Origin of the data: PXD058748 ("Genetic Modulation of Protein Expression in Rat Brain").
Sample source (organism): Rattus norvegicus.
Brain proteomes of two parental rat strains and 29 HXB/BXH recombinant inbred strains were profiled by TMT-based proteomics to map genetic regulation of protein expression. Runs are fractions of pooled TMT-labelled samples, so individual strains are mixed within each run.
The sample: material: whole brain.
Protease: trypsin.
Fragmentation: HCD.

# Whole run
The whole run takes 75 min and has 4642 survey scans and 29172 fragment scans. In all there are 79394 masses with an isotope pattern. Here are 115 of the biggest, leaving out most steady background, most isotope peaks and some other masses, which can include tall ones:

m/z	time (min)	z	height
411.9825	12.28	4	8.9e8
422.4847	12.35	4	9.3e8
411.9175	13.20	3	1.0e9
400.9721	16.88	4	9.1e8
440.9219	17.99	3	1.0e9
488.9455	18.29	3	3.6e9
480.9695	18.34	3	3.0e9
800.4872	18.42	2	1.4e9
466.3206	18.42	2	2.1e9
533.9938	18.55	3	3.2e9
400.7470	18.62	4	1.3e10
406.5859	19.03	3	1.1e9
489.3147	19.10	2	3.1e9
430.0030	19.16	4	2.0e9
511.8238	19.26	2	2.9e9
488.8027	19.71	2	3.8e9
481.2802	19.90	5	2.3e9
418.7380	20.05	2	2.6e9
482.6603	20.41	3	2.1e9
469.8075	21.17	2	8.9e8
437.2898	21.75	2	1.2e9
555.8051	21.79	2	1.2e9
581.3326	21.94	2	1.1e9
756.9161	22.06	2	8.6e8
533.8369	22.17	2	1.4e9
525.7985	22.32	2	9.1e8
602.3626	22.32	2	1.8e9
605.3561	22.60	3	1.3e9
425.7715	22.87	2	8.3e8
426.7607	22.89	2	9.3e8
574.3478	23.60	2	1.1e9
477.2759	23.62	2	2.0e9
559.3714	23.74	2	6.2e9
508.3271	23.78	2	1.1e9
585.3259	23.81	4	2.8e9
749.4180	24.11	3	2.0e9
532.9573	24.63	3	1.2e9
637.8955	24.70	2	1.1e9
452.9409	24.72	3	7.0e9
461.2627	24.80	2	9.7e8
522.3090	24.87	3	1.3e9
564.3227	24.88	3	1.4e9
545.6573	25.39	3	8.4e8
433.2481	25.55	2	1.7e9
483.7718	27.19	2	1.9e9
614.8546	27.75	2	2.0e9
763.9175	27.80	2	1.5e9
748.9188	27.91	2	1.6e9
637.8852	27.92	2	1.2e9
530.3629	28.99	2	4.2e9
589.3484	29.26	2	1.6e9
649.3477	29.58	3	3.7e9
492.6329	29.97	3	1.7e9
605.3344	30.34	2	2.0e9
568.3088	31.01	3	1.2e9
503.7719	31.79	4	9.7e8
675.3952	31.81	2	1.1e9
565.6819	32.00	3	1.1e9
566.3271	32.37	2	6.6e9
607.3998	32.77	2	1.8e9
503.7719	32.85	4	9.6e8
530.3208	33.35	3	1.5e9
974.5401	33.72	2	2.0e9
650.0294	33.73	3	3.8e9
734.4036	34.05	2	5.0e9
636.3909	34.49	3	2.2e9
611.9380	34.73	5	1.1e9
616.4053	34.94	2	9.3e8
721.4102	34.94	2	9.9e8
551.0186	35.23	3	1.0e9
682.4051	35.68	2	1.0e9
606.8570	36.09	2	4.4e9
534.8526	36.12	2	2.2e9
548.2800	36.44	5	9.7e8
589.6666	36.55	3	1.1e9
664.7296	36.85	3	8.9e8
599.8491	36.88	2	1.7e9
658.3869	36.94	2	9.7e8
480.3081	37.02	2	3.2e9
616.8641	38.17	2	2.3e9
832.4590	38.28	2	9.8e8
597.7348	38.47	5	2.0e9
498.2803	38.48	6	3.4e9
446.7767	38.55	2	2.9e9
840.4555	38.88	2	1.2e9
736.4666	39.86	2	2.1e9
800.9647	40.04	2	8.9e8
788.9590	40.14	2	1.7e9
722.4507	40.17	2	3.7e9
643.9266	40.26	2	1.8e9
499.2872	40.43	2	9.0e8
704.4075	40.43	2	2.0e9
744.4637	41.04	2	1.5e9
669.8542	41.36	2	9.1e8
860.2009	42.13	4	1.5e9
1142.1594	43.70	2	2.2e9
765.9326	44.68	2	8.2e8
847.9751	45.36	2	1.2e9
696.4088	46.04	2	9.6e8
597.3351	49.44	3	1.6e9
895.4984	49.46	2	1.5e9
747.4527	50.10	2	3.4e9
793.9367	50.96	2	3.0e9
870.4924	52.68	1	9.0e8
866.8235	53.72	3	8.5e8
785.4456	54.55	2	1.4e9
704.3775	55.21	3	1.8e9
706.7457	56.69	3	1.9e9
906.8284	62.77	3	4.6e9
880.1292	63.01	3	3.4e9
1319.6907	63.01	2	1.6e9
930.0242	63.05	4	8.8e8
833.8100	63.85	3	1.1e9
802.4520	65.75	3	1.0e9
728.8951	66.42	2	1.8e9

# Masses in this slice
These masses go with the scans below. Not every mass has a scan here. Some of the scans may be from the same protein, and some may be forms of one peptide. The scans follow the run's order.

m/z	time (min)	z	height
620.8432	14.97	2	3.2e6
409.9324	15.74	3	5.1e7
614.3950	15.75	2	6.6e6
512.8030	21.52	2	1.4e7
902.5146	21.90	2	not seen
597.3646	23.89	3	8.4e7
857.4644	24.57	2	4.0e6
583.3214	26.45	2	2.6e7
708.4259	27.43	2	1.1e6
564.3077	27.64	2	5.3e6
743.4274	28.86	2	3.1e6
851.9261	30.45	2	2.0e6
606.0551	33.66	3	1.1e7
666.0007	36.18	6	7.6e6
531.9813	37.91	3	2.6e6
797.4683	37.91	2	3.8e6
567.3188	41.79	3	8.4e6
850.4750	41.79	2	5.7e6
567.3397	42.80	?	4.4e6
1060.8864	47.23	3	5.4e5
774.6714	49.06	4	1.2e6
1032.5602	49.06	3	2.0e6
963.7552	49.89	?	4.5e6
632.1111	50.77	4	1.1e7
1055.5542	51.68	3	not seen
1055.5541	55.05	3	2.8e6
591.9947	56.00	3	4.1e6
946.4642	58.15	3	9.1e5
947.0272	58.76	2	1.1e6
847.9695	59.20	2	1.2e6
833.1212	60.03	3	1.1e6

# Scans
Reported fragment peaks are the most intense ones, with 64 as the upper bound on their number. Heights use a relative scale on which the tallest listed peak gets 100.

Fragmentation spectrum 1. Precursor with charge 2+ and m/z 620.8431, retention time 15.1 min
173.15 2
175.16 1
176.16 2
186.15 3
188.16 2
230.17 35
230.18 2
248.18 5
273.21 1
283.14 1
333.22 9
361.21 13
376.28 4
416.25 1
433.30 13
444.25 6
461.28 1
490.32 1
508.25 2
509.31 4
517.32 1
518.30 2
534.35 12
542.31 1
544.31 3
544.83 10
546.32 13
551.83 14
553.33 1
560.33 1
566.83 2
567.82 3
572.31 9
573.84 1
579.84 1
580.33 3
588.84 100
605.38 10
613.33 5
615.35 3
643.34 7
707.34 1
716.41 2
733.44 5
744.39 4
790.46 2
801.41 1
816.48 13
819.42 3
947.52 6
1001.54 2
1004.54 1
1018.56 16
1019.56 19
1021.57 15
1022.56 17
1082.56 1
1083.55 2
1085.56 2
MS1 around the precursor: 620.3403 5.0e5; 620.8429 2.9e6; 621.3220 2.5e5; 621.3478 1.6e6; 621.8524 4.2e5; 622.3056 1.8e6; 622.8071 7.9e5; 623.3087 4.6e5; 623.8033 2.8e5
Marked peaks: y1 = 376.28 | y2 = 433.30 | y3 = 534.35 | y4 = 605.38 | y5 = 733.44 | b1 = 361.21 | b2 = 508.25 | b4 = 707.34 | y3-NH3 = 517.32 | y5-NH3 = 716.41 | y6-CH4SO = 816.48 | b2-CH4SO = 444.25 | b3-CH4SO = 572.31 | b4-CH4SO = 643.34 | b5-CH4SO = 744.39 | b6-CH4SO = 801.41 | a1 = 333.22 | precursor-CH4SO(2+) = 588.84 | cleaved tag = 230.17
Matches:
1. [TMT6plex]-MM[Oxidation]QATGK[TMT6plex] (probable)

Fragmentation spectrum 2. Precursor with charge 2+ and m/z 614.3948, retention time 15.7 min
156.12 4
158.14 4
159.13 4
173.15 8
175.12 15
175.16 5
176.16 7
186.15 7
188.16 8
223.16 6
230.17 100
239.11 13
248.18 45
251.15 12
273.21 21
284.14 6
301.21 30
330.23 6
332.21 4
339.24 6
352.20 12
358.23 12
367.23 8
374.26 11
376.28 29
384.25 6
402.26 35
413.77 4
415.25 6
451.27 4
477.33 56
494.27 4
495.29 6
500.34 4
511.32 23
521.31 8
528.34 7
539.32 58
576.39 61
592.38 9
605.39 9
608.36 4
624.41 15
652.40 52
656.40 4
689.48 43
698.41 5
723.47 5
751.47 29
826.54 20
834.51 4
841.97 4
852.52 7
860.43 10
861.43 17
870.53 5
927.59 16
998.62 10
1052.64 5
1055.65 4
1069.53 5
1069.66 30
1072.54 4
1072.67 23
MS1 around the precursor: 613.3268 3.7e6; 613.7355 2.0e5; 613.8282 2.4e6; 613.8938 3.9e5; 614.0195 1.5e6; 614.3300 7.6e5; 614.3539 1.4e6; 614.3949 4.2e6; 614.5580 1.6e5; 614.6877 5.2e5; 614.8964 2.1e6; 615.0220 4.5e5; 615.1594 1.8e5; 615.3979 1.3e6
Marked peaks: y1 = 376.28 | y2 = 477.33 | y3 = 576.39 | y4 = 689.48 | y5 = 826.54 | y5(2+) = 413.77 | y6 = 927.59 | b1 = 301.21 | b2 = 402.26 | b3 = 539.32 | b4 = 652.40 | b5 = 751.47 | b6 = 852.52 | b2-H2O = 384.25 | b3-H2O = 521.31 | b5-H2O(2+) = 367.23 | b6-H2O = 834.51 | a1 = 273.21 | a2 = 374.26 | a3 = 511.32 | a4 = 624.41 | a5 = 723.47 | precursor-H2O(2+) = 605.39 | internal HL-CO = 223.16 | internal TH = 239.11 | internal HL = 251.15 | internal THL = 352.20 | internal THLV = 451.27 | cleaved tag = 230.17
Matches:
1. [TMT6plex]-ATHLVTK[TMT6plex] (confident)

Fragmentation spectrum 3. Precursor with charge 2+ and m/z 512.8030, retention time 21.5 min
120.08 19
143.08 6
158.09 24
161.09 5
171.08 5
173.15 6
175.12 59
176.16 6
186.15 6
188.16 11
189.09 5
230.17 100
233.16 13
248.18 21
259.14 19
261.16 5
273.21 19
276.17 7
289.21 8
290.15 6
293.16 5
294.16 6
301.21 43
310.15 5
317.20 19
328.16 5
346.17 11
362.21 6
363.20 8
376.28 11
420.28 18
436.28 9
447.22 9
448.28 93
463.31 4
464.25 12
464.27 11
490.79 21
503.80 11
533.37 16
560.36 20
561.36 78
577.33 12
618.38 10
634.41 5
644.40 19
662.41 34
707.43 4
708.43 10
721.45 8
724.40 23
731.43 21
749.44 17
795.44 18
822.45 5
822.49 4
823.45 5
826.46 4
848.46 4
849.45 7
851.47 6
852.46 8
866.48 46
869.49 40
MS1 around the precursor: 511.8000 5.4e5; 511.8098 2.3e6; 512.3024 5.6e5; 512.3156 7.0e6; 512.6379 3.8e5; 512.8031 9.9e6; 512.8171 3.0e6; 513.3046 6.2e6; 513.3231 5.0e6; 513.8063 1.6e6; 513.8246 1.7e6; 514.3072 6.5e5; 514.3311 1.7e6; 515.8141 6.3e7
Marked peaks: y1 = 175.12 | y2 = 276.17 | y3 = 363.20 | y4 = 464.25 | y5 = 577.33 | y6 = 724.40 | b1 = 301.21 | b2 = 448.28 | b3 = 561.36 | b4 = 662.41 | b5 = 749.44 | y1-NH3 = 158.09 | y2-NH3 = 259.14 | y3-NH3 = 346.17 | y4-NH3 = 447.22 | b4-H2O = 644.40 | b5-H2O = 731.43 | a1 = 273.21 | a2 = 420.28 | a3 = 533.37 | a4 = 634.41 | a5 = 721.45 | precursor-H2O(2+) = 503.80 | internal TS-CO = 161.09 | internal TS-H2O = 171.08 | internal TS = 189.09 | internal FI-CO = 233.16 | internal FI = 261.16 | internal FIT = 362.21 | imm(F) = 120.08 | cleaved tag = 230.17
Matches:
1. [TMT6plex]-AFITSTR (confident)

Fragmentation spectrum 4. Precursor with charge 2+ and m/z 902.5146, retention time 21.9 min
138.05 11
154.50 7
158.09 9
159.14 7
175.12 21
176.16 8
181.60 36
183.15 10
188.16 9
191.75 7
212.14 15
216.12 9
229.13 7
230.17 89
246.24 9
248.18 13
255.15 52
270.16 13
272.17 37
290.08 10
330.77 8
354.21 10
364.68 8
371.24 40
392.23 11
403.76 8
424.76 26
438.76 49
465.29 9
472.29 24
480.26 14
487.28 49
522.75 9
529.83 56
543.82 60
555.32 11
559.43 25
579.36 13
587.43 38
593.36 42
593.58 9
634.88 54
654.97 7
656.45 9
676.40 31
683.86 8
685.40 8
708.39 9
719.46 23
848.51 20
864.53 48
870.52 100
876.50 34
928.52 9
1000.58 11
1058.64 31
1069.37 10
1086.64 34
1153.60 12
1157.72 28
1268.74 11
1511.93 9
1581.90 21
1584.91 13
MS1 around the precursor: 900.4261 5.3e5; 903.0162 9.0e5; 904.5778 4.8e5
Marked peaks: y1 = 175.12 | y2 = 272.17 | y3 = 371.24 | y4 = 472.29 | b1 = 587.43 | b3 = 876.50 | b5 = 1086.64 | b5(2+) = 543.82 | b6(2+) = 593.36 | y1-NH3 = 158.09 | y2-NH3 = 255.15 | y3-NH3 = 354.21 | y5-CH4SO = 555.32 | y8-CH4SO = 864.53 | y10-CH4SO = 1153.60 | b7-CH4SO = 1268.74 | b8-H2O(2+) = 708.39 | a1 = 559.43 | a2 = 719.46 | a3 = 848.51 | a5 = 1058.64 | precursor-CH4SO(2+) = 870.52 | cleaved tag = 230.17
Matches:
1. [TMT6plex]-K[TMT6plex]C[Carbamidomethyl]EPIVM[Oxidation]TVPR (confident)

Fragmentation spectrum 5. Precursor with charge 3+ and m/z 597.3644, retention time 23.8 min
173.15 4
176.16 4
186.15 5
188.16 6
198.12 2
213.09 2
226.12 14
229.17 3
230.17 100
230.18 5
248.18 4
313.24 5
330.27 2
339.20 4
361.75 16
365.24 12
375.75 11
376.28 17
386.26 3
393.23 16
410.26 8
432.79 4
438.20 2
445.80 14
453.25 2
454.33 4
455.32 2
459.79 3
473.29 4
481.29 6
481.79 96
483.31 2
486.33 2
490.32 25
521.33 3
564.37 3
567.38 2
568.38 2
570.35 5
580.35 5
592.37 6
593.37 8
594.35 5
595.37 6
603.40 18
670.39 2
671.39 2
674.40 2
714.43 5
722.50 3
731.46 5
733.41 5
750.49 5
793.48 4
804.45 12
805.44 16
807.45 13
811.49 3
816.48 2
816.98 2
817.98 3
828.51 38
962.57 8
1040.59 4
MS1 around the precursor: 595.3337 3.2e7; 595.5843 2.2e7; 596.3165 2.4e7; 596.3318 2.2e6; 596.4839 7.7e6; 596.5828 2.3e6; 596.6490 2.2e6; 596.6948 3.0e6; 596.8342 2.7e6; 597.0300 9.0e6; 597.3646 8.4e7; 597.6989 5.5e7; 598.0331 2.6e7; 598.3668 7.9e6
Marked peaks: y1 = 376.28 | y2 = 490.32 | y3 = 603.40 | y4 = 731.46 | y5 = 828.51 | y7 = 1040.59 | b1 = 393.23 | b2 = 750.49 | b2(2+) = 375.75 | b4 = 962.57 | b4(2+) = 481.79 | b6(2+) = 594.35 | y2-NH3 = 473.29 | y4-NH3 = 714.43 | y5-NH3 = 811.49 | a1 = 365.24 | a2 = 722.50 | internal PQ-CO = 198.12 | internal PD = 213.09 | internal PQ = 226.12 | internal PQI = 339.20 | internal PDPQ = 438.20 | internal PQIN = 453.25 | internal K[TMT6plex]P = 455.32 | internal K[TMT6plex]PD = 570.35 | cleaved tag = 230.17
Matches:
1. [TMT6plex]-YK[TMT6plex]PDPQINK[TMT6plex] (confident)

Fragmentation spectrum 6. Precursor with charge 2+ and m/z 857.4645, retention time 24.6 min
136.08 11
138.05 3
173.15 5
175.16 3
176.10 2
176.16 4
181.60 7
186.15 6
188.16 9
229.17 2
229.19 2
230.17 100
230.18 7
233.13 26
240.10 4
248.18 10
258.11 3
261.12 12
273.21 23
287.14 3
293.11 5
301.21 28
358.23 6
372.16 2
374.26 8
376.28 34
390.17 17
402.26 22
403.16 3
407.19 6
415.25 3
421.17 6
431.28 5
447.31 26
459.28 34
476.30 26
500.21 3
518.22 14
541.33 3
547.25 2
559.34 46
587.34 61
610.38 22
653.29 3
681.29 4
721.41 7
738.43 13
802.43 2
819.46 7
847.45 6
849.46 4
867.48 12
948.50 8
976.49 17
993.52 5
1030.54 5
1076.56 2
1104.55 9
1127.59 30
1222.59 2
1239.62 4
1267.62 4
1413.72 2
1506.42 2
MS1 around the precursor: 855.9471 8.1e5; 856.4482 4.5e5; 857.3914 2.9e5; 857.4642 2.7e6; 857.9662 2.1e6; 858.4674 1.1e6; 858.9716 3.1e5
Marked peaks: y1 = 376.28 | y2 = 447.31 | y3 = 610.38 | y4 = 738.43 | y5 = 867.48 | y6 = 1030.54 | y7 = 1127.59 | y10 = 1413.72 | b1 = 301.21 | b2 = 402.26 | b3 = 459.28 | b4 = 587.34 | b6 = 847.45 | b7 = 976.49 | b8 = 1104.55 | b9 = 1267.62 | y4-NH3 = 721.41 | y5-H2O = 849.46 | a1 = 273.21 | a2 = 374.26 | a3 = 431.28 | a4 = 559.34 | a6 = 819.46 | a7 = 948.50 | a8 = 1076.56 | a9 = 1239.62 | internal PY-CO = 233.13 | internal EQ-H2O = 240.10 | internal EQ = 258.11 | internal PY = 261.12 | internal TGQ = 287.14 | internal YE = 293.11 | internal PYE-H2O = 372.16 | internal PYE = 390.17 | internal YEQ-H2O = 403.16 | internal YEQ = 421.17 | internal QPYE = 518.22 | internal PYEQY = 681.29 | imm(Y) = 136.08 | cleaved tag = 230.17
Matches:
1. [TMT6plex]-ATGQPYEQYAK[TMT6plex] (confident)

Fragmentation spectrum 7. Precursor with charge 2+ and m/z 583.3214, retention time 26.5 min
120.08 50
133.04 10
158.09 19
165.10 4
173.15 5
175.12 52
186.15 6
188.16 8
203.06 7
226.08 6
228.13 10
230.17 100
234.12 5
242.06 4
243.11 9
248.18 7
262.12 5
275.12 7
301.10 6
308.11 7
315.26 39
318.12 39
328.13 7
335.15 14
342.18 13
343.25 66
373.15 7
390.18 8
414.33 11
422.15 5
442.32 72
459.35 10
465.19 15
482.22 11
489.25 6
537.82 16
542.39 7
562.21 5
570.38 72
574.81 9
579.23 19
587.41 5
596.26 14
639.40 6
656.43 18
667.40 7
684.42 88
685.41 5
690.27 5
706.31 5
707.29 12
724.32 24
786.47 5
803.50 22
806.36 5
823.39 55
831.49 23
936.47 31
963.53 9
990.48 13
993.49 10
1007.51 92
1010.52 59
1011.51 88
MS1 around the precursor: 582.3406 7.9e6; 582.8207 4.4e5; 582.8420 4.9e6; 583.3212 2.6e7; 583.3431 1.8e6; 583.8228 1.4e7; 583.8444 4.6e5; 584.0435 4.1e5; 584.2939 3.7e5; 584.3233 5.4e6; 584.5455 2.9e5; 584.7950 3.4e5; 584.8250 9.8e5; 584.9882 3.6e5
Marked peaks: y1 = 175.12 | y2 = 335.15 | y3 = 482.22 | y4 = 596.26 | y5 = 724.32 | y6 = 823.39 | b1 = 343.25 | b2 = 442.32 | b3 = 570.38 | b4 = 684.42 | b5 = 831.49 | y1-NH3 = 158.09 | y2-NH3 = 318.12 | y3-NH3 = 465.19 | y4-NH3 = 579.23 | y5-NH3 = 707.29 | y6-NH3 = 806.36 | b4-NH3 = 667.40 | a1 = 315.26 | a2 = 414.33 | a3 = 542.39 | a4 = 656.43 | a5 = 803.50 | precursor-NH3(2+) = 574.81 | internal VQ = 228.13 | internal NF-CO = 234.12 | internal QN = 243.11 | internal NF = 262.12 | internal FC[Carbamidomethyl] = 308.11 | internal VQN = 342.18 | internal QNF = 390.18 | internal NFC[Carbamidomethyl] = 422.15 | internal VQNF = 489.25 | imm(F) = 120.08 | imm(C(cam)) = 133.04 | cleaved tag = 230.17
Matches:
1. [TMT6plex]-LVQNFC[Carbamidomethyl]R (confident)

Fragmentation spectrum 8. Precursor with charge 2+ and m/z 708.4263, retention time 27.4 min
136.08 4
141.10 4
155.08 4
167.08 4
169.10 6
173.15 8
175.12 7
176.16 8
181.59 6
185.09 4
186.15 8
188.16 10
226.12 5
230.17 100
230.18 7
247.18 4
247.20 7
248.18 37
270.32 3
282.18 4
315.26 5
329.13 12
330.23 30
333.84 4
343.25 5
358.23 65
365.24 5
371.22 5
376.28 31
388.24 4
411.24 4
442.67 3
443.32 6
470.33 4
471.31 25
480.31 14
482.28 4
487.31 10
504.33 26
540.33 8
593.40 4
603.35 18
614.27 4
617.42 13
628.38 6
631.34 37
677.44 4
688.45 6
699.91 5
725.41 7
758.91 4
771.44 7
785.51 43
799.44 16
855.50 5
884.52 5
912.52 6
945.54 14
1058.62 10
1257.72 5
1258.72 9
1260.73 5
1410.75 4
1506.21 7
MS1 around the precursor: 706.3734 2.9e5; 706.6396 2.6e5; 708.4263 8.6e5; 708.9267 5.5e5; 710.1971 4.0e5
Marked peaks: y1 = 376.28 | y2 = 504.33 | y3 = 617.42 | y4 = 688.45 | y5 = 785.51 | y6 = 945.54 | y7 = 1058.62 | b1 = 358.23 | b2 = 471.31 | b3 = 631.34 | b5 = 799.44 | b6 = 912.52 | y2-NH3 = 487.31 | a1 = 330.23 | a2 = 443.32 | a3 = 603.35 | a5 = 771.44 | a6 = 884.52 | precursor-NH3(2+) = 699.91 | internal PA-CO = 141.10 | internal PA = 169.10 | internal PAI = 282.18 | internal C[Carbamidomethyl]PA = 329.13 | cleaved tag = 230.17
Matches:
1. [TMT6plex]-QLC[Carbamidomethyl]PAIQK[TMT6plex] (confident)

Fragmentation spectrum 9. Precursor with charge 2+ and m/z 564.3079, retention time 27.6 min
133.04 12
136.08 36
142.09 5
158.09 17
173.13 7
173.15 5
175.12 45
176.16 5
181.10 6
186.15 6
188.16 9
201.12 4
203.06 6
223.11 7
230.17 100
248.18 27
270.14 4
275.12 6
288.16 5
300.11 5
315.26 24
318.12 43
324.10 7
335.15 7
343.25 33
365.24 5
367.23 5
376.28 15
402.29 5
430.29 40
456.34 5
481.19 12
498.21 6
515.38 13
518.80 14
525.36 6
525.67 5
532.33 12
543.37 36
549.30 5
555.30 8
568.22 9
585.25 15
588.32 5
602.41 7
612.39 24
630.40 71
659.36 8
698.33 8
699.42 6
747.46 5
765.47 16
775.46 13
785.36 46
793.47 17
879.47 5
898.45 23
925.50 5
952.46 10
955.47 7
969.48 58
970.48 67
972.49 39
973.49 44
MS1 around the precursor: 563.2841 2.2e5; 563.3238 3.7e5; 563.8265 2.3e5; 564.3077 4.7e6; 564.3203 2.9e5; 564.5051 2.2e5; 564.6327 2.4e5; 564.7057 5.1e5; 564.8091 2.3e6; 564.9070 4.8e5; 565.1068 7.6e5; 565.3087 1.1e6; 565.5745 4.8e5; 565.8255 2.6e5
Marked peaks: y1 = 175.12 | y2 = 335.15 | y3 = 498.21 | y4 = 585.25 | y5 = 698.33 | y6 = 785.36 | b1 = 343.25 | b2 = 430.29 | b3 = 543.37 | b4 = 630.40 | b5 = 793.47 | y1-NH3 = 158.09 | y2-NH3 = 318.12 | y3-NH3 = 481.19 | y4-NH3 = 568.22 | b3-H2O = 525.36 | b4-H2O = 612.39 | b5-H2O = 775.46 | a1 = 315.26 | a2 = 402.29 | a3 = 515.38 | a4 = 602.41 | a5 = 765.47 | precursor-H2O(2+) = 555.30 | internal SI-CO = 173.13 | internal SI = 201.12 | internal SIS-H2O = 270.14 | internal SIS = 288.16 | internal YC[Carbamidomethyl] = 324.10 | imm(C(cam)) = 133.04 | imm(Y) = 136.08 | cleaved tag = 230.17
Matches:
1. [TMT6plex]-LSISYC[Carbamidomethyl]R (confident)

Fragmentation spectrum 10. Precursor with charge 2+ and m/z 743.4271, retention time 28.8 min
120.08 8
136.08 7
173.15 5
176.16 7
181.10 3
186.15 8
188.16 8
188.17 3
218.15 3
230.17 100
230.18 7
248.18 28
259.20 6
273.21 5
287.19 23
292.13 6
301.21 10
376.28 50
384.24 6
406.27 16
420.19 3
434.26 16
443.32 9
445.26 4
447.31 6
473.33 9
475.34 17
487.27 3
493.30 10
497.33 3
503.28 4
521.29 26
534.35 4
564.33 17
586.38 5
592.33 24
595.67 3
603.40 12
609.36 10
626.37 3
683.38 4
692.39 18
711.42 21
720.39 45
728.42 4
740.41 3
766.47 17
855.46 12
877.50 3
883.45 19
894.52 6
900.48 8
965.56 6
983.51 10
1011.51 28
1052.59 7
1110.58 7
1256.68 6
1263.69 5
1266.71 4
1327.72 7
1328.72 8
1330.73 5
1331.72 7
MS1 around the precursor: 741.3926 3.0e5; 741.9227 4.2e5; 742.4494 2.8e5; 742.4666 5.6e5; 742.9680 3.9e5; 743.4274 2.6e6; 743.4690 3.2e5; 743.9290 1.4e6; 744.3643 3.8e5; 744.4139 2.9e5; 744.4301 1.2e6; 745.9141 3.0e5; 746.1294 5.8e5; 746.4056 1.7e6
Marked peaks: y1 = 376.28 | y2 = 475.34 | y3 = 603.40 | y4 = 766.47 | y5 = 894.52 | y6 = 965.56 | y7 = 1052.59 | b1 = 287.19 | b2 = 434.26 | b3 = 521.29 | b4 = 592.33 | b5 = 720.39 | b6 = 883.45 | b7 = 1011.51 | b8 = 1110.58 | y3-NH3 = 586.38 | y5-NH3 = 877.50 | b3-H2O = 503.28 | a1 = 259.20 | a2 = 406.27 | a3 = 493.30 | a4 = 564.33 | a5 = 692.39 | a6 = 855.46 | a7 = 983.51 | internal QY = 292.13 | internal QYQ = 420.19 | imm(F) = 120.08 | imm(Y) = 136.08 | cleaved tag = 230.17
Matches:
1. [TMT6plex]-GFSAQYQVK[TMT6plex] (confident)

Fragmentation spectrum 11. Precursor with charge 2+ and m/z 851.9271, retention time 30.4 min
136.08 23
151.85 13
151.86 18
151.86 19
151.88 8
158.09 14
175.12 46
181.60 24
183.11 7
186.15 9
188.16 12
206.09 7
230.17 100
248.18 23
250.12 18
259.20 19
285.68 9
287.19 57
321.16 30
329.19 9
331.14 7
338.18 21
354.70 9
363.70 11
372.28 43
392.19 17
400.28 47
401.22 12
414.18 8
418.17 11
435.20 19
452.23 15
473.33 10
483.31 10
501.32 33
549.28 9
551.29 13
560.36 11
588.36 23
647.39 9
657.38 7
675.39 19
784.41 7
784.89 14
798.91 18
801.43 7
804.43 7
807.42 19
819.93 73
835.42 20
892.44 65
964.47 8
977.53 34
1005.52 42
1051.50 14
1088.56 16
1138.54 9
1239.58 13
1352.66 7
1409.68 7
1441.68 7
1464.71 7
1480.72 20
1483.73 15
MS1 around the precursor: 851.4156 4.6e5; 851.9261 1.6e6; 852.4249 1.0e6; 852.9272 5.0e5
Marked peaks: y1 = 175.12 | y2 = 338.18 | y3 = 452.23 | y4 = 551.29 | b1 = 287.19 | b2 = 400.28 | b3 = 501.32 | b4 = 588.36 | b5 = 675.39 | b6 = 835.42 | b7 = 892.44 | b8 = 1005.52 | y1-NH3 = 158.09 | y2-NH3 = 321.16 | y3-NH3 = 435.20 | y7-CH4SO = 804.43 | y8-CH4SO = 964.47 | y9-CH4SO = 1051.50 | y10-CH4SO = 1138.54 | y11-CH4SO = 1239.58 | y12-CH4SO = 1352.66 | b3-H2O = 483.31 | b5-H2O = 657.38 | b9-CH4SO = 1088.56 | a1 = 259.20 | a2 = 372.28 | a3 = 473.33 | a4 = 560.36 | a5 = 647.39 | a6 = 807.42 | a8 = 977.53 | precursor-CH4SO(2+) = 819.93 | internal C[Carbamidomethyl]GL = 331.14 | internal SC[Carbamidomethyl]GL = 418.17 | imm(Y) = 136.08 | cleaved tag = 230.17
Matches:
1. [TMT6plex]-GLTSSC[Carbamidomethyl]GLM[Oxidation]VNYR (confident)

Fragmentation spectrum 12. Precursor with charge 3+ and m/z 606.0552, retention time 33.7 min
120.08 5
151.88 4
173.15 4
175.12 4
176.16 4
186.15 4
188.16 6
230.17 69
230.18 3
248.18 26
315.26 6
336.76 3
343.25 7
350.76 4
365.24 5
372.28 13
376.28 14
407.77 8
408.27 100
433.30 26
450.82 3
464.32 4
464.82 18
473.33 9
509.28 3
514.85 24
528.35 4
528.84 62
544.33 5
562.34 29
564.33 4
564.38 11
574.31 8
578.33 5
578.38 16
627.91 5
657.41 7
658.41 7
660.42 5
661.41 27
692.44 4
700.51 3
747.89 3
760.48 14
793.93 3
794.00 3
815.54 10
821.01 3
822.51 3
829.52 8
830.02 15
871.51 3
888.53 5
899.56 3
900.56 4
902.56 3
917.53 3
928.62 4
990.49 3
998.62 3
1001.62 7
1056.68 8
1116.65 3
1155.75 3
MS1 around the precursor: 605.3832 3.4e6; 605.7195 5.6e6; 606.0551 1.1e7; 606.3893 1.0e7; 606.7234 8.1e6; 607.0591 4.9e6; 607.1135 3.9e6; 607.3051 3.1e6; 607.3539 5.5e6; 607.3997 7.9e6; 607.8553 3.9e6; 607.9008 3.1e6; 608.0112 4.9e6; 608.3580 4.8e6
Marked peaks: y1 = 376.28 | y2 = 433.30 | y3 = 562.34 | y4 = 661.41 | y5 = 760.48 | y6 = 888.53 | y7 = 1001.62 | y8 = 1116.65 | b1 = 343.25 | b2 = 700.51 | b2(2+) = 350.76 | b3 = 815.54 | b3(2+) = 408.27 | b4 = 928.62 | b4(2+) = 464.82 | b5 = 1056.68 | b5(2+) = 528.84 | b6 = 1155.75 | b6(2+) = 578.38 | b7(2+) = 627.91 | b8(2+) = 692.44 | y3-H2O = 544.33 | y6-NH3 = 871.51 | a1 = 315.26 | cleaved tag = 230.17
Matches:
1. [TMT6plex]-LK[TMT6plex]DIQVVEGK[TMT6plex] (confident)

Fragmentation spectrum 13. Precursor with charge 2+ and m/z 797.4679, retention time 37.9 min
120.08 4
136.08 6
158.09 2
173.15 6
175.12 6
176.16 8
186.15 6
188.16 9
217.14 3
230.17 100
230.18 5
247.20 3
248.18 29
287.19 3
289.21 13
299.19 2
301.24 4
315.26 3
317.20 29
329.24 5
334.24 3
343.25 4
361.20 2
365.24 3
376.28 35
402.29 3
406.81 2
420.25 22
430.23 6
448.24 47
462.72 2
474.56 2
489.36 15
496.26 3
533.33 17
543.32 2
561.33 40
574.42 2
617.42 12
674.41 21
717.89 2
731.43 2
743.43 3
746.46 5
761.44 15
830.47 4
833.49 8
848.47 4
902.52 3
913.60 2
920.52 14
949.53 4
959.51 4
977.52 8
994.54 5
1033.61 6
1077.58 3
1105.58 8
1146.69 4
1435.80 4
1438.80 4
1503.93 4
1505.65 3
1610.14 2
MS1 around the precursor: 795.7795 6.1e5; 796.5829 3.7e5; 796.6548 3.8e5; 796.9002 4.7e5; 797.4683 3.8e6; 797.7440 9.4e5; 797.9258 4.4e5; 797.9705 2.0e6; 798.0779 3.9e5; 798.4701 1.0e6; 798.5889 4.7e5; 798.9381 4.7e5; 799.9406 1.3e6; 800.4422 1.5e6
Marked peaks: y1 = 376.28 | y2 = 489.36 | y3 = 617.42 | y4 = 746.46 | y5 = 833.49 | y6 = 920.52 | y7 = 1033.61 | y8 = 1146.69 | b1 = 317.20 | b2 = 448.24 | b3 = 561.33 | b4 = 674.41 | b5 = 761.44 | b6 = 848.47 | b7 = 977.52 | b8 = 1105.58 | y6-H2O = 902.52 | b2-H2O = 430.23 | b3-H2O = 543.32 | b5-H2O = 743.43 | b6-H2O = 830.47 | b7-H2O = 959.51 | a1 = 289.21 | a2 = 420.25 | a3 = 533.33 | a7 = 949.53 | a8 = 1077.58 | cleaved tag = 230.17
Matches:
1. [TMT6plex]-SMLLSSEQLK[TMT6plex] (confident)

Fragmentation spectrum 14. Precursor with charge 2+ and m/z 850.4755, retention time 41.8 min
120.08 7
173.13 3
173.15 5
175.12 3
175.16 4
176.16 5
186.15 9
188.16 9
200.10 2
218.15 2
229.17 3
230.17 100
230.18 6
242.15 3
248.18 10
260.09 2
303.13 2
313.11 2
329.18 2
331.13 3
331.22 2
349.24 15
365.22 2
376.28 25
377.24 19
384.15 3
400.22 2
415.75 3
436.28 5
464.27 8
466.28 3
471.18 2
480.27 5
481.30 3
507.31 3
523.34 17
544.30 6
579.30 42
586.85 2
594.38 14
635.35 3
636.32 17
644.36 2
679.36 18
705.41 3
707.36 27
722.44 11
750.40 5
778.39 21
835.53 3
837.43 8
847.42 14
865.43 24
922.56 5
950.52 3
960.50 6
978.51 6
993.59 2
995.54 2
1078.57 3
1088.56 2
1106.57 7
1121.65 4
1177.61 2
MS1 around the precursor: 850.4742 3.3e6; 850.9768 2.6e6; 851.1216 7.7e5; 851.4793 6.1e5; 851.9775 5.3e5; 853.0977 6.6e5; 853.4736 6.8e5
Marked peaks: y1 = 376.28 | y2 = 523.34 | y3 = 594.38 | y4 = 722.44 | y5 = 835.53 | y6 = 922.56 | y7 = 993.59 | y9 = 1121.65 | b1 = 377.24 | b2 = 464.27 | b3 = 579.30 | b4 = 636.32 | b5 = 707.36 | b6 = 778.39 | b7 = 865.43 | b8 = 978.51 | b9 = 1106.57 | b10 = 1177.61 | y4-NH3 = 705.41 | b7-H2O = 847.42 | b8-H2O = 960.50 | b9-H2O = 1088.56 | a1 = 349.24 | a2 = 436.28 | a5 = 679.36 | a6 = 750.40 | a7 = 837.43 | a8 = 950.52 | a9 = 1078.57 | internal QA = 200.10 | internal IQ = 242.15 | internal SDG = 260.09 | internal SIQ = 329.18 | internal SDGA = 331.13 | internal ASIQ = 400.22 | imm(F) = 120.08 | cleaved tag = 230.17
Matches:
1. [TMT6plex]-FSDGAASIQAFK[TMT6plex] (confident)

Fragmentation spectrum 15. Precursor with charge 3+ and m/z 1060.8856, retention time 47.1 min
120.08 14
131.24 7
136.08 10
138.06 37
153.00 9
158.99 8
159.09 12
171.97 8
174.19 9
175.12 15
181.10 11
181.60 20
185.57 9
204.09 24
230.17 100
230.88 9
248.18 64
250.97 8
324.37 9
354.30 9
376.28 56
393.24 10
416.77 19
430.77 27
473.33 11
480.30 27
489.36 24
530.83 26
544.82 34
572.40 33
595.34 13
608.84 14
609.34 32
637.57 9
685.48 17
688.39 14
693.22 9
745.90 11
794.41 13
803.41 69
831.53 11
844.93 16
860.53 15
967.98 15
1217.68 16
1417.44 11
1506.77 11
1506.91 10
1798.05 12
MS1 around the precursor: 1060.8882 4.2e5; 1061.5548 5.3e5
Marked peaks: y1 = 376.28 | y2 = 489.36 | b4 = 860.53 | b4(2+) = 430.77 | b5(2+) = 480.30 | b6(2+) = 544.82 | b7 = 1217.68 | b7(2+) = 609.34 | b9(2+) = 745.90 | b10(2+) = 803.41 | y3-CH4SO = 572.40 | y4-CH4SO = 685.48 | b10-H2O(2+) = 794.41 | imm(Y) = 136.08 | imm(W) = 159.09 | cleaved tag = 230.17
Matches:
1. [TMT6plex]-GK[TMT6plex]SEVEEWSDM[Oxidation]YTVTSQLM[Oxidation]LK[TMT6plex] (probable)

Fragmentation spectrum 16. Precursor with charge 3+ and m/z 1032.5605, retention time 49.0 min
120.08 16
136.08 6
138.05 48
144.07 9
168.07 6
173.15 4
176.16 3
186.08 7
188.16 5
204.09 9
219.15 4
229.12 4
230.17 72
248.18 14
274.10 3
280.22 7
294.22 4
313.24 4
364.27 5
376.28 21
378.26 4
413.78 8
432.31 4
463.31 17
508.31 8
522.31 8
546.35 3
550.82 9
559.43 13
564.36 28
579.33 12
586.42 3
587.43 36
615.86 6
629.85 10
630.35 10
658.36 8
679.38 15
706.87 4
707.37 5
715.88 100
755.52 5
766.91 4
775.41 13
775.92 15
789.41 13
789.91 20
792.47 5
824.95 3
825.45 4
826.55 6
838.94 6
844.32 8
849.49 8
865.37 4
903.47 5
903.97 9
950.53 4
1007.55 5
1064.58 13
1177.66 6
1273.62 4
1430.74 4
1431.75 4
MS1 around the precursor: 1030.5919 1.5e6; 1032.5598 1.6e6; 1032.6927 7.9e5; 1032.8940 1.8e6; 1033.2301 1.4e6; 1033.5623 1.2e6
Marked peaks: y1 = 376.28 | y2 = 463.31 | y3 = 564.36 | y4 = 679.38 | y5 = 792.47 | y6 = 849.49 | y7 = 950.53 | y8 = 1007.55 | y9 = 1064.58 | y10 = 1177.66 | b1 = 587.43 | b1(2+) = 294.22 | b3 = 755.52 | b3(2+) = 378.26 | b4 = 826.55 | b4(2+) = 413.78 | b6(2+) = 522.31 | b7(2+) = 550.82 | b8(2+) = 579.33 | b9(2+) = 629.85 | b10(2+) = 658.36 | b11 = 1430.74 | b11(2+) = 715.88 | b12(2+) = 789.41 | b13(2+) = 838.94 | b14(2+) = 903.47 | y3-H2O = 546.35 | y14-NH3(2+) = 824.95 | b11-H2O(2+) = 706.87 | a1 = 559.43 | internal VE = 229.12 | internal TGD = 274.10 | imm(F) = 120.08 | cleaved tag = 230.17 | b9(2+) M+1 = 630.35 | b11-H2O(2+) M+1 = 707.37 | b12(2+) M+1 = 789.91 | y14-NH3(2+) M+1 = 825.45 | b14(2+) M+1 = 903.97 | b11 M+1 = 1431.75
Matches:
1. [TMT6plex]-K[TMT6plex]PAAGC[Carbamidomethyl]GGTGDFVELLGGTGLDTSK[TMT6plex] (confident)

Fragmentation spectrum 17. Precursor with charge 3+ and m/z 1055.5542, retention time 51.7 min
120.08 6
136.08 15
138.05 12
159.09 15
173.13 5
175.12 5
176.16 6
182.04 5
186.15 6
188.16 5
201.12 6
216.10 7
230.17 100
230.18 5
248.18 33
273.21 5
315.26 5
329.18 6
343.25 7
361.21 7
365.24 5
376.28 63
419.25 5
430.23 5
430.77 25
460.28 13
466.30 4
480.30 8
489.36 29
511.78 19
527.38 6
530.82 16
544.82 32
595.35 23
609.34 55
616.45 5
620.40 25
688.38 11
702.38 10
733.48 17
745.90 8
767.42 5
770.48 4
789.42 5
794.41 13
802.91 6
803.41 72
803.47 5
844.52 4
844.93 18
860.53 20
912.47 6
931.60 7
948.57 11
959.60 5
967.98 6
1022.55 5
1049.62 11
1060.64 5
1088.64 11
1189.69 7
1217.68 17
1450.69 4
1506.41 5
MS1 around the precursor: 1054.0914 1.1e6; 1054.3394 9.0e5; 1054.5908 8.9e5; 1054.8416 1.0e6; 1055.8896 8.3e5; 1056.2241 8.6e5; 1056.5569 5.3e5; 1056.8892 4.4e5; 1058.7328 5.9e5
Relative to scan 15, this peptide measures about 15.99 Da lighter. Recurring here: scan 15's b5(2+), b6(2+), b7, b7(2+), b9(2+), b10(2+), y1 and y2.
Marked peaks: y1 = 376.28 | y2 = 489.36 | y3 = 620.40 | y4 = 733.48 | y6 = 948.57 | y7 = 1049.62 | b4 = 860.53 | b4(2+) = 430.77 | b5 = 959.60 | b5(2+) = 480.30 | b6 = 1088.64 | b6(2+) = 544.82 | b7 = 1217.68 | b7(2+) = 609.34 | b8(2+) = 702.38 | b9(2+) = 745.90 | b10(2+) = 803.41 | y5-NH3 = 844.52 | b10-H2O(2+) = 794.41 | a2 = 616.45 | a5 = 931.60 | a6 = 1060.64 | a7 = 1189.69 | internal TV-CO = 173.13 | internal TV = 201.12 | internal SQ = 216.10 | internal SQL = 329.18 | internal TSQL = 430.23 | imm(Y) = 136.08 | imm(W) = 159.09 | cleaved tag = 230.17
Matches:
1. [TMT6plex]-GK[TMT6plex]SEVEEWSDM[Oxidation]YTVTSQLMLK[TMT6plex] (confident)

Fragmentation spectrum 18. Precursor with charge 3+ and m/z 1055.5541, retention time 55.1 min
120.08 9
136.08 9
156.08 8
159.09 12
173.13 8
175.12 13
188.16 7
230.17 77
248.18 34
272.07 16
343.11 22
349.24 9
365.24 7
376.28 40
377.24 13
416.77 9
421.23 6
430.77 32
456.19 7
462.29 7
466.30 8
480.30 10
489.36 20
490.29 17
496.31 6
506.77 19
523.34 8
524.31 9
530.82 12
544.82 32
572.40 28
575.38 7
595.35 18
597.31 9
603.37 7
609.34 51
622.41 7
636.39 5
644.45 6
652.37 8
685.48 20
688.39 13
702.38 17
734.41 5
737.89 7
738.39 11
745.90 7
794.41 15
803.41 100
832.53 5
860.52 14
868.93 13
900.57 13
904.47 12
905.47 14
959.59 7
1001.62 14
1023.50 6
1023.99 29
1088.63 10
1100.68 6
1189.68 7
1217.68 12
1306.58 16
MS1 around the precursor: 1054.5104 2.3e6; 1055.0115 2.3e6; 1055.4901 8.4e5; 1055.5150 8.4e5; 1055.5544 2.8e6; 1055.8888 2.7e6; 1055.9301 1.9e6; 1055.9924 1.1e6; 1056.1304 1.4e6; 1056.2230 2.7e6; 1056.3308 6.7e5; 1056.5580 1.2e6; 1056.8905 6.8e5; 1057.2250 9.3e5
The same precursor as scan 17, but 3 min later. A modification may sit on another residue here, which would move the fragments between the two sites. Shared peaks include scan 17's b6(2+), b7, b7(2+), b8(2+), b9(2+), b10(2+), y1 and y2.
Marked peaks: y1 = 376.28 | y2 = 489.36 | y3 = 636.39 | b2 = 644.45 | b4 = 860.52 | b4(2+) = 430.77 | b5 = 959.59 | b5(2+) = 480.30 | b6 = 1088.63 | b6(2+) = 544.82 | b7 = 1217.68 | b7(2+) = 609.34 | b8(2+) = 702.38 | b9(2+) = 745.90 | b10(2+) = 803.41 | b11(2+) = 868.93 | y3-CH4SO = 572.40 | y4-CH4SO = 685.48 | y6-CH4SO = 900.57 | y7-CH4SO = 1001.62 | y7-H2O(2+) = 524.31 | y8-CH4SO = 1100.68 | b10-H2O(2+) = 794.41 | a4 = 832.53 | a7 = 1189.68 | imm(Y) = 136.08 | imm(W) = 159.09 | cleaved tag = 230.17
Matches:
1. [TMT6plex]-GK[TMT6plex]SEVEEWSDMYTVTSQLM[Oxidation]LK[TMT6plex] (confident)

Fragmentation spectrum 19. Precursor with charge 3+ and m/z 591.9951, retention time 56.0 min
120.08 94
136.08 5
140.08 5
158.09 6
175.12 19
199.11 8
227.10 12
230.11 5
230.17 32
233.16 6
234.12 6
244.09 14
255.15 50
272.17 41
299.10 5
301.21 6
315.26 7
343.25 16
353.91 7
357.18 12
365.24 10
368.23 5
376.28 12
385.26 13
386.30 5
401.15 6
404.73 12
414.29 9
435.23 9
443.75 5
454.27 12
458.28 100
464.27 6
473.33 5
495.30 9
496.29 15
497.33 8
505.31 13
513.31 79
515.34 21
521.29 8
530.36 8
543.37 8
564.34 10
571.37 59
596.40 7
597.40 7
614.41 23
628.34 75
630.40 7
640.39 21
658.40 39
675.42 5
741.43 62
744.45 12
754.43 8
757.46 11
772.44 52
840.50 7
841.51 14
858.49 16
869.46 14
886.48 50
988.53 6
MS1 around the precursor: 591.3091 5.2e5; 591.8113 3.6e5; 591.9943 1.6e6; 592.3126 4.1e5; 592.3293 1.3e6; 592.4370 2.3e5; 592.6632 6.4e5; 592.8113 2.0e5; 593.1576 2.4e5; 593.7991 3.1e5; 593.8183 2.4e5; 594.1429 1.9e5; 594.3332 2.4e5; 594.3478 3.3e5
Marked peaks: y1 = 175.12 | y2 = 272.17 | y3 = 385.26 | y4 = 513.31 | y5 = 628.34 | y6 = 741.43 | b1 = 343.25 | b2 = 458.28 | b3 = 571.37 | b4 = 658.40 | b5 = 772.44 | b6 = 886.48 | y1-NH3 = 158.09 | y2-NH3 = 255.15 | y3-NH3 = 368.23 | y4-H2O = 495.30 | y4-NH3 = 496.29 | b4-H2O = 640.39 | b5-H2O = 754.43 | b6-NH3 = 869.46 | a1 = 315.26 | a3 = 543.37 | a4 = 630.40 | a5 = 744.45 | a6 = 858.49 | internal DQ = 244.09 | internal LDQ = 357.18 | imm(F) = 120.08 | cleaved tag = 230.17
Matches:
1. [TMT6plex]-LDLSNNFLDQLPR (confident)

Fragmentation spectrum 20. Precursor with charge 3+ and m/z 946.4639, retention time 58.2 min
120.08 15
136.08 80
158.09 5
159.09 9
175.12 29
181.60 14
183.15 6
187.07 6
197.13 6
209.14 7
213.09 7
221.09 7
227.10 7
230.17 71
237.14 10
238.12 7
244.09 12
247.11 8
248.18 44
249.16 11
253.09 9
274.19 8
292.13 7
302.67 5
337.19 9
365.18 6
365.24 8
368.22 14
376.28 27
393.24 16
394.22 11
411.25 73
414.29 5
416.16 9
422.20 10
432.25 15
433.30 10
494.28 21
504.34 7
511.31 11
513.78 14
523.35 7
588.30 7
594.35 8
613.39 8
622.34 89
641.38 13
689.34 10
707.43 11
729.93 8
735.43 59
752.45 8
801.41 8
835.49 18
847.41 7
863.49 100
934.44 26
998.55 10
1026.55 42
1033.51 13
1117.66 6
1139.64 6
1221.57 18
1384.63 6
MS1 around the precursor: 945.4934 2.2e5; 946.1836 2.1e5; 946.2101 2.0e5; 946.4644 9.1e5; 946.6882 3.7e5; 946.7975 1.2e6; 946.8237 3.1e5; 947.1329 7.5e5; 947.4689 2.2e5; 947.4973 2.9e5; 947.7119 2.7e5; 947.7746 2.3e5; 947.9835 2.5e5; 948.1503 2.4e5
Marked peaks: y1 = 175.12 | y2 = 274.19 | y3 = 411.25 | y5 = 689.34 | y7 = 847.41 | y8 = 934.44 | y9 = 1033.51 | y11 = 1221.57 | y12 = 1384.63 | b1 = 393.24 | b2 = 494.28 | b3 = 622.34 | b4 = 735.43 | b5 = 863.49 | b6 = 1026.55 | b7 = 1139.64 | y1-NH3 = 158.09 | y3-NH3 = 394.22 | a1 = 365.24 | a3 = 594.35 | a4 = 707.43 | a5 = 835.49 | a6 = 998.55 | internal GE = 187.07 | internal HV-CO = 209.14 | internal YG = 221.09 | internal HV = 237.14 | internal GEG = 244.09 | internal DH = 253.09 | internal QY = 292.13 | internal YDH = 416.16 | imm(Y) = 136.08 | cleaved tag = 230.17
Matches:
1. [TMT6plex]-YTQLQYIGEGAYGMVSSAYDHVR (confident)

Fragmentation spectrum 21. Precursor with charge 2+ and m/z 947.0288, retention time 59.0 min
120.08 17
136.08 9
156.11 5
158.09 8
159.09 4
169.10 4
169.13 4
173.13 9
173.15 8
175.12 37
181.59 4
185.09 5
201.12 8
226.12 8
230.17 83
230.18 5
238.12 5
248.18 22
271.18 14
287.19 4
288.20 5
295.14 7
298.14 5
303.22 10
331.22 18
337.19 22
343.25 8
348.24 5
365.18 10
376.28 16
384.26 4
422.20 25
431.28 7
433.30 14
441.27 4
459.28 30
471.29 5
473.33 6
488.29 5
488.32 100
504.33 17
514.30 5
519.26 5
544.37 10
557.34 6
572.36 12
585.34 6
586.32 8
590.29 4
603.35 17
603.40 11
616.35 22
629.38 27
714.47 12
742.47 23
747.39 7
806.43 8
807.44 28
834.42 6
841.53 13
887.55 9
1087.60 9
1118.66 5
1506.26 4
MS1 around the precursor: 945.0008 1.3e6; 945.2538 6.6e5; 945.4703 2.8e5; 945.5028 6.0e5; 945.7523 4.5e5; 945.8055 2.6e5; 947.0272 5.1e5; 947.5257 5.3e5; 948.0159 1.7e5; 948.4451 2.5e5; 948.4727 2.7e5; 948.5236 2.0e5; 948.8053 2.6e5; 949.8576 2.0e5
Marked peaks: y1 = 175.12 | y2 = 288.20 | y4 = 488.32 | b1 = 331.22 | b2 = 459.28 | b3 = 572.36 | b4 = 629.38 | b5 = 742.47 | b6 = 841.53 | b8 = 1087.60 | y1-NH3 = 158.09 | y2-NH3 = 271.18 | y3-NH3 = 384.26 | y4-NH3 = 471.29 | y5-NH3 = 585.34 | b2-H2O = 441.27 | a1 = 303.22 | a2 = 431.28 | a3 = 544.37 | a5 = 714.47 | internal SL-CO = 173.13 | internal SL = 201.12 | imm(F) = 120.08 | cleaved tag = 230.17
Matches:
1. [TMT6plex]-TQLGLVMDGFNSLLR (confident)

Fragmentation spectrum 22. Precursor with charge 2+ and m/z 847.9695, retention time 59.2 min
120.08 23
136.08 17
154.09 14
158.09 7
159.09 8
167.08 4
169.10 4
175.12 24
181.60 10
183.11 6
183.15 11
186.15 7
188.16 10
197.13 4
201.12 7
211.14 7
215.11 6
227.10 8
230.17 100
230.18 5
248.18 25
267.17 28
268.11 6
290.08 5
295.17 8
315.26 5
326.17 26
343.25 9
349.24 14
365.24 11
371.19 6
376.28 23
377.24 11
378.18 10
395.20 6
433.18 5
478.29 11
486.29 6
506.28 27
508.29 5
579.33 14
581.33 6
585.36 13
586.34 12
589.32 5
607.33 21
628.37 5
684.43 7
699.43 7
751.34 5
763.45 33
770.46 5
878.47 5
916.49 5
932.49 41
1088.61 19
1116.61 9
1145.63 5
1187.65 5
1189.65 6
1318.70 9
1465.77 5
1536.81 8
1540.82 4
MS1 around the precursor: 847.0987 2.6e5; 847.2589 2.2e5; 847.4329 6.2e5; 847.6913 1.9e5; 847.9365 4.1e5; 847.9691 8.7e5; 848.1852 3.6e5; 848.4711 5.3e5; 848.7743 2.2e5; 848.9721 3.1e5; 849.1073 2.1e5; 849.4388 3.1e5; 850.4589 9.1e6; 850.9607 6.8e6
Marked peaks: y1 = 175.12 | y3 = 395.20 | y4 = 508.29 | y7 = 763.45 | y8 = 878.47 | y10 = 1088.61 | y11 = 1189.65 | y12 = 1318.70 | b1 = 377.24 | b2 = 506.28 | b3 = 607.33 | b6 = 932.49 | b8 = 1116.61 | b9 = 1187.65 | y1-NH3 = 158.09 | y2-NH3 = 215.11 | y3-NH3 = 378.18 | b3-H2O = 589.32 | a1 = 349.24 | a2 = 478.29 | internal PL-CO = 183.15 | internal PL = 211.14 | internal PLD = 326.17 | internal DLAA = 371.19 | internal PLDLAA = 581.33 | imm(F) = 120.08 | imm(Y) = 136.08 | cleaved tag = 230.17
Matches:
1. [TMT6plex]-FETPLDLAALYGR (confident)

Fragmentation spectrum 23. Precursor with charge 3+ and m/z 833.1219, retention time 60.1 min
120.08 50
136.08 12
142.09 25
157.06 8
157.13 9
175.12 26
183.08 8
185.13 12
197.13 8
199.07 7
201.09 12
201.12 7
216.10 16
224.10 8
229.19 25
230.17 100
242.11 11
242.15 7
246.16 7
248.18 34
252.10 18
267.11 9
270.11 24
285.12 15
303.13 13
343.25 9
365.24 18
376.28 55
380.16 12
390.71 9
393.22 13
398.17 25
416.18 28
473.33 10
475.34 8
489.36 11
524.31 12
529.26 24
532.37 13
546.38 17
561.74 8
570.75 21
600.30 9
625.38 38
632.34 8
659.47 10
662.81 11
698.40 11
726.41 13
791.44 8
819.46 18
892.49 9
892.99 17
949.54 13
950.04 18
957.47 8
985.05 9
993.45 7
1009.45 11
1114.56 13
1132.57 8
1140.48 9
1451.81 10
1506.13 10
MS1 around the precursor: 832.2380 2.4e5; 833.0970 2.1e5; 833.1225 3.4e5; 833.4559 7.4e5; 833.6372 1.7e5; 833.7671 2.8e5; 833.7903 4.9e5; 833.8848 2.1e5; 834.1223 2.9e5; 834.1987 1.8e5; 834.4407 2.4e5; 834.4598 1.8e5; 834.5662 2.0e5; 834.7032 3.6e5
Marked peaks: y1 = 175.12 | y2 = 246.16 | y3 = 393.22 | y7 = 791.44 | y8 = 892.49 | y9(2+) = 625.38 | y11 = 1451.81 | y11(2+) = 726.41 | y13(2+) = 819.46 | y14(2+) = 892.99 | y15(2+) = 949.54 | y16(2+) = 985.05 | b2 = 201.09 | b4 = 416.18 | b5 = 529.26 | b6 = 600.30 | b2-H2O = 183.08 | b3-H2O = 270.11 | b4-H2O = 398.17 | internal SSQ-H2O = 285.12 | internal SSQ = 303.13 | imm(F) = 120.08 | cleaved tag = 230.17 | y15(2+) M+1 = 950.04
Matches:
1. [Acetyl]-ASSQLALFSVSDK[TMT6plex]TGLVEFAR (confident)

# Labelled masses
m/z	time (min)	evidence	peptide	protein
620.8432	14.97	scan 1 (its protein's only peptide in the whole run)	[TMT6plex]-MM[Oxidation]QATGK[TMT6plex]	Ica1 (rests on one peptide)
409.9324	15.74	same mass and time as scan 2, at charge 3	[TMT6plex]-ATHLVTK[TMT6plex]	Sik3
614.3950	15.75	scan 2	[TMT6plex]-ATHLVTK[TMT6plex]	Sik3
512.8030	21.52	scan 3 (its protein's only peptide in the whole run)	[TMT6plex]-AFITSTR	Stx6 (rests on one peptide)
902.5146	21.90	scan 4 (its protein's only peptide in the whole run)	[TMT6plex]-K[TMT6plex]C[Carbamidomethyl]EPIVM[Oxidation]TVPR	Coro6 (or a close relative) (rests on one peptide)
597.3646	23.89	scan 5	[TMT6plex]-YK[TMT6plex]PDPQINK[TMT6plex]	Sacm1l
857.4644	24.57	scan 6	[TMT6plex]-ATGQPYEQYAK[TMT6plex]	Dnajc6
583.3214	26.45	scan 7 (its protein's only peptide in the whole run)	[TMT6plex]-LVQNFC[Carbamidomethyl]R	F2 (rests on one peptide)
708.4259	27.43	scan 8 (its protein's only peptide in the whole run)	[TMT6plex]-QLC[Carbamidomethyl]PAIQK[TMT6plex]	Dcp1b (rests on one peptide)
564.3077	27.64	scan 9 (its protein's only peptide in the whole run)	[TMT6plex]-LSISYC[Carbamidomethyl]R	Mrpl58 (rests on one peptide)
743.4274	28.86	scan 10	[TMT6plex]-GFSAQYQVK[TMT6plex]	Csmd2
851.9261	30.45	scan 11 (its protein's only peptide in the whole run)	[TMT6plex]-GLTSSC[Carbamidomethyl]GLM[Oxidation]VNYR	Mlycd (rests on one peptide)
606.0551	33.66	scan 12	[TMT6plex]-LK[TMT6plex]DIQVVEGK[TMT6plex]	Nudcd1
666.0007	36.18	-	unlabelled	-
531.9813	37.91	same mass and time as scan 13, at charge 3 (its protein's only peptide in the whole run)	[TMT6plex]-SMLLSSEQLK[TMT6plex]	Pik3ca (rests on one peptide)
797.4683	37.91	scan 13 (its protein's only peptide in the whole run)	[TMT6plex]-SMLLSSEQLK[TMT6plex]	Pik3ca (rests on one peptide)
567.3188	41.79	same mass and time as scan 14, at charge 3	[TMT6plex]-FSDGAASIQAFK[TMT6plex]	Sik3
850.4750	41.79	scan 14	[TMT6plex]-FSDGAASIQAFK[TMT6plex]	Sik3
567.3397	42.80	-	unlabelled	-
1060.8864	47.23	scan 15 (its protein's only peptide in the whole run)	[TMT6plex]-GK[TMT6plex]SEVEEWSDM[Oxidation]YTVTSQLM[Oxidation]LK[TMT6plex]	Cadm1 (rests on one peptide)
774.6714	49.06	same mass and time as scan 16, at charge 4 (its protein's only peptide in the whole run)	[TMT6plex]-K[TMT6plex]PAAGC[Carbamidomethyl]GGTGDFVELLGGTGLDTSK[TMT6plex]	Crhbp (rests on one peptide)
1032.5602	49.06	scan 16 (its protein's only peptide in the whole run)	[TMT6plex]-K[TMT6plex]PAAGC[Carbamidomethyl]GGTGDFVELLGGTGLDTSK[TMT6plex]	Crhbp (rests on one peptide)
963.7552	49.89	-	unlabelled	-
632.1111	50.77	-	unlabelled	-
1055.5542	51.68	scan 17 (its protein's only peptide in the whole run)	[TMT6plex]-GK[TMT6plex]SEVEEWSDM[Oxidation]YTVTSQLMLK[TMT6plex]	Cadm1 (rests on one peptide)
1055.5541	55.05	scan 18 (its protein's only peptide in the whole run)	[TMT6plex]-GK[TMT6plex]SEVEEWSDMYTVTSQLM[Oxidation]LK[TMT6plex]	Cadm1 (rests on one peptide)
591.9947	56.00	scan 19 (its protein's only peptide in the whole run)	[TMT6plex]-LDLSNNFLDQLPR	Lrtm2 (rests on one peptide)
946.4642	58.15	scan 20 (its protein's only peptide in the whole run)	[TMT6plex]-YTQLQYIGEGAYGMVSSAYDHVR	Mapk3 (rests on one peptide)
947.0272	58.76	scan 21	[TMT6plex]-TQLGLVMDGFNSLLR	Sacm1l
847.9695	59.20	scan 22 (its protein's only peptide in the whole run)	[TMT6plex]-FETPLDLAALYGR	Anks1a (rests on one peptide)
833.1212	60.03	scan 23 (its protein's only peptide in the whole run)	[Acetyl]-ASSQLALFSVSDK[TMT6plex]TGLVEFAR	Atic (rests on one peptide)

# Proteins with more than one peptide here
- Scans 2 and 14: 2 peptides of Serine/threonine-protein kinase SIK3 (Sik3, M0RD40). These scans cover residues 83-89 and 673-684 of its 1369 residues.
- Scans 5 and 21: 2 peptides of Phosphatidylinositol-3-phosphatase SAC1 (Sacm1l, Q9ES21). These scans cover residues 272-280 and 466-480 of its 587 residues.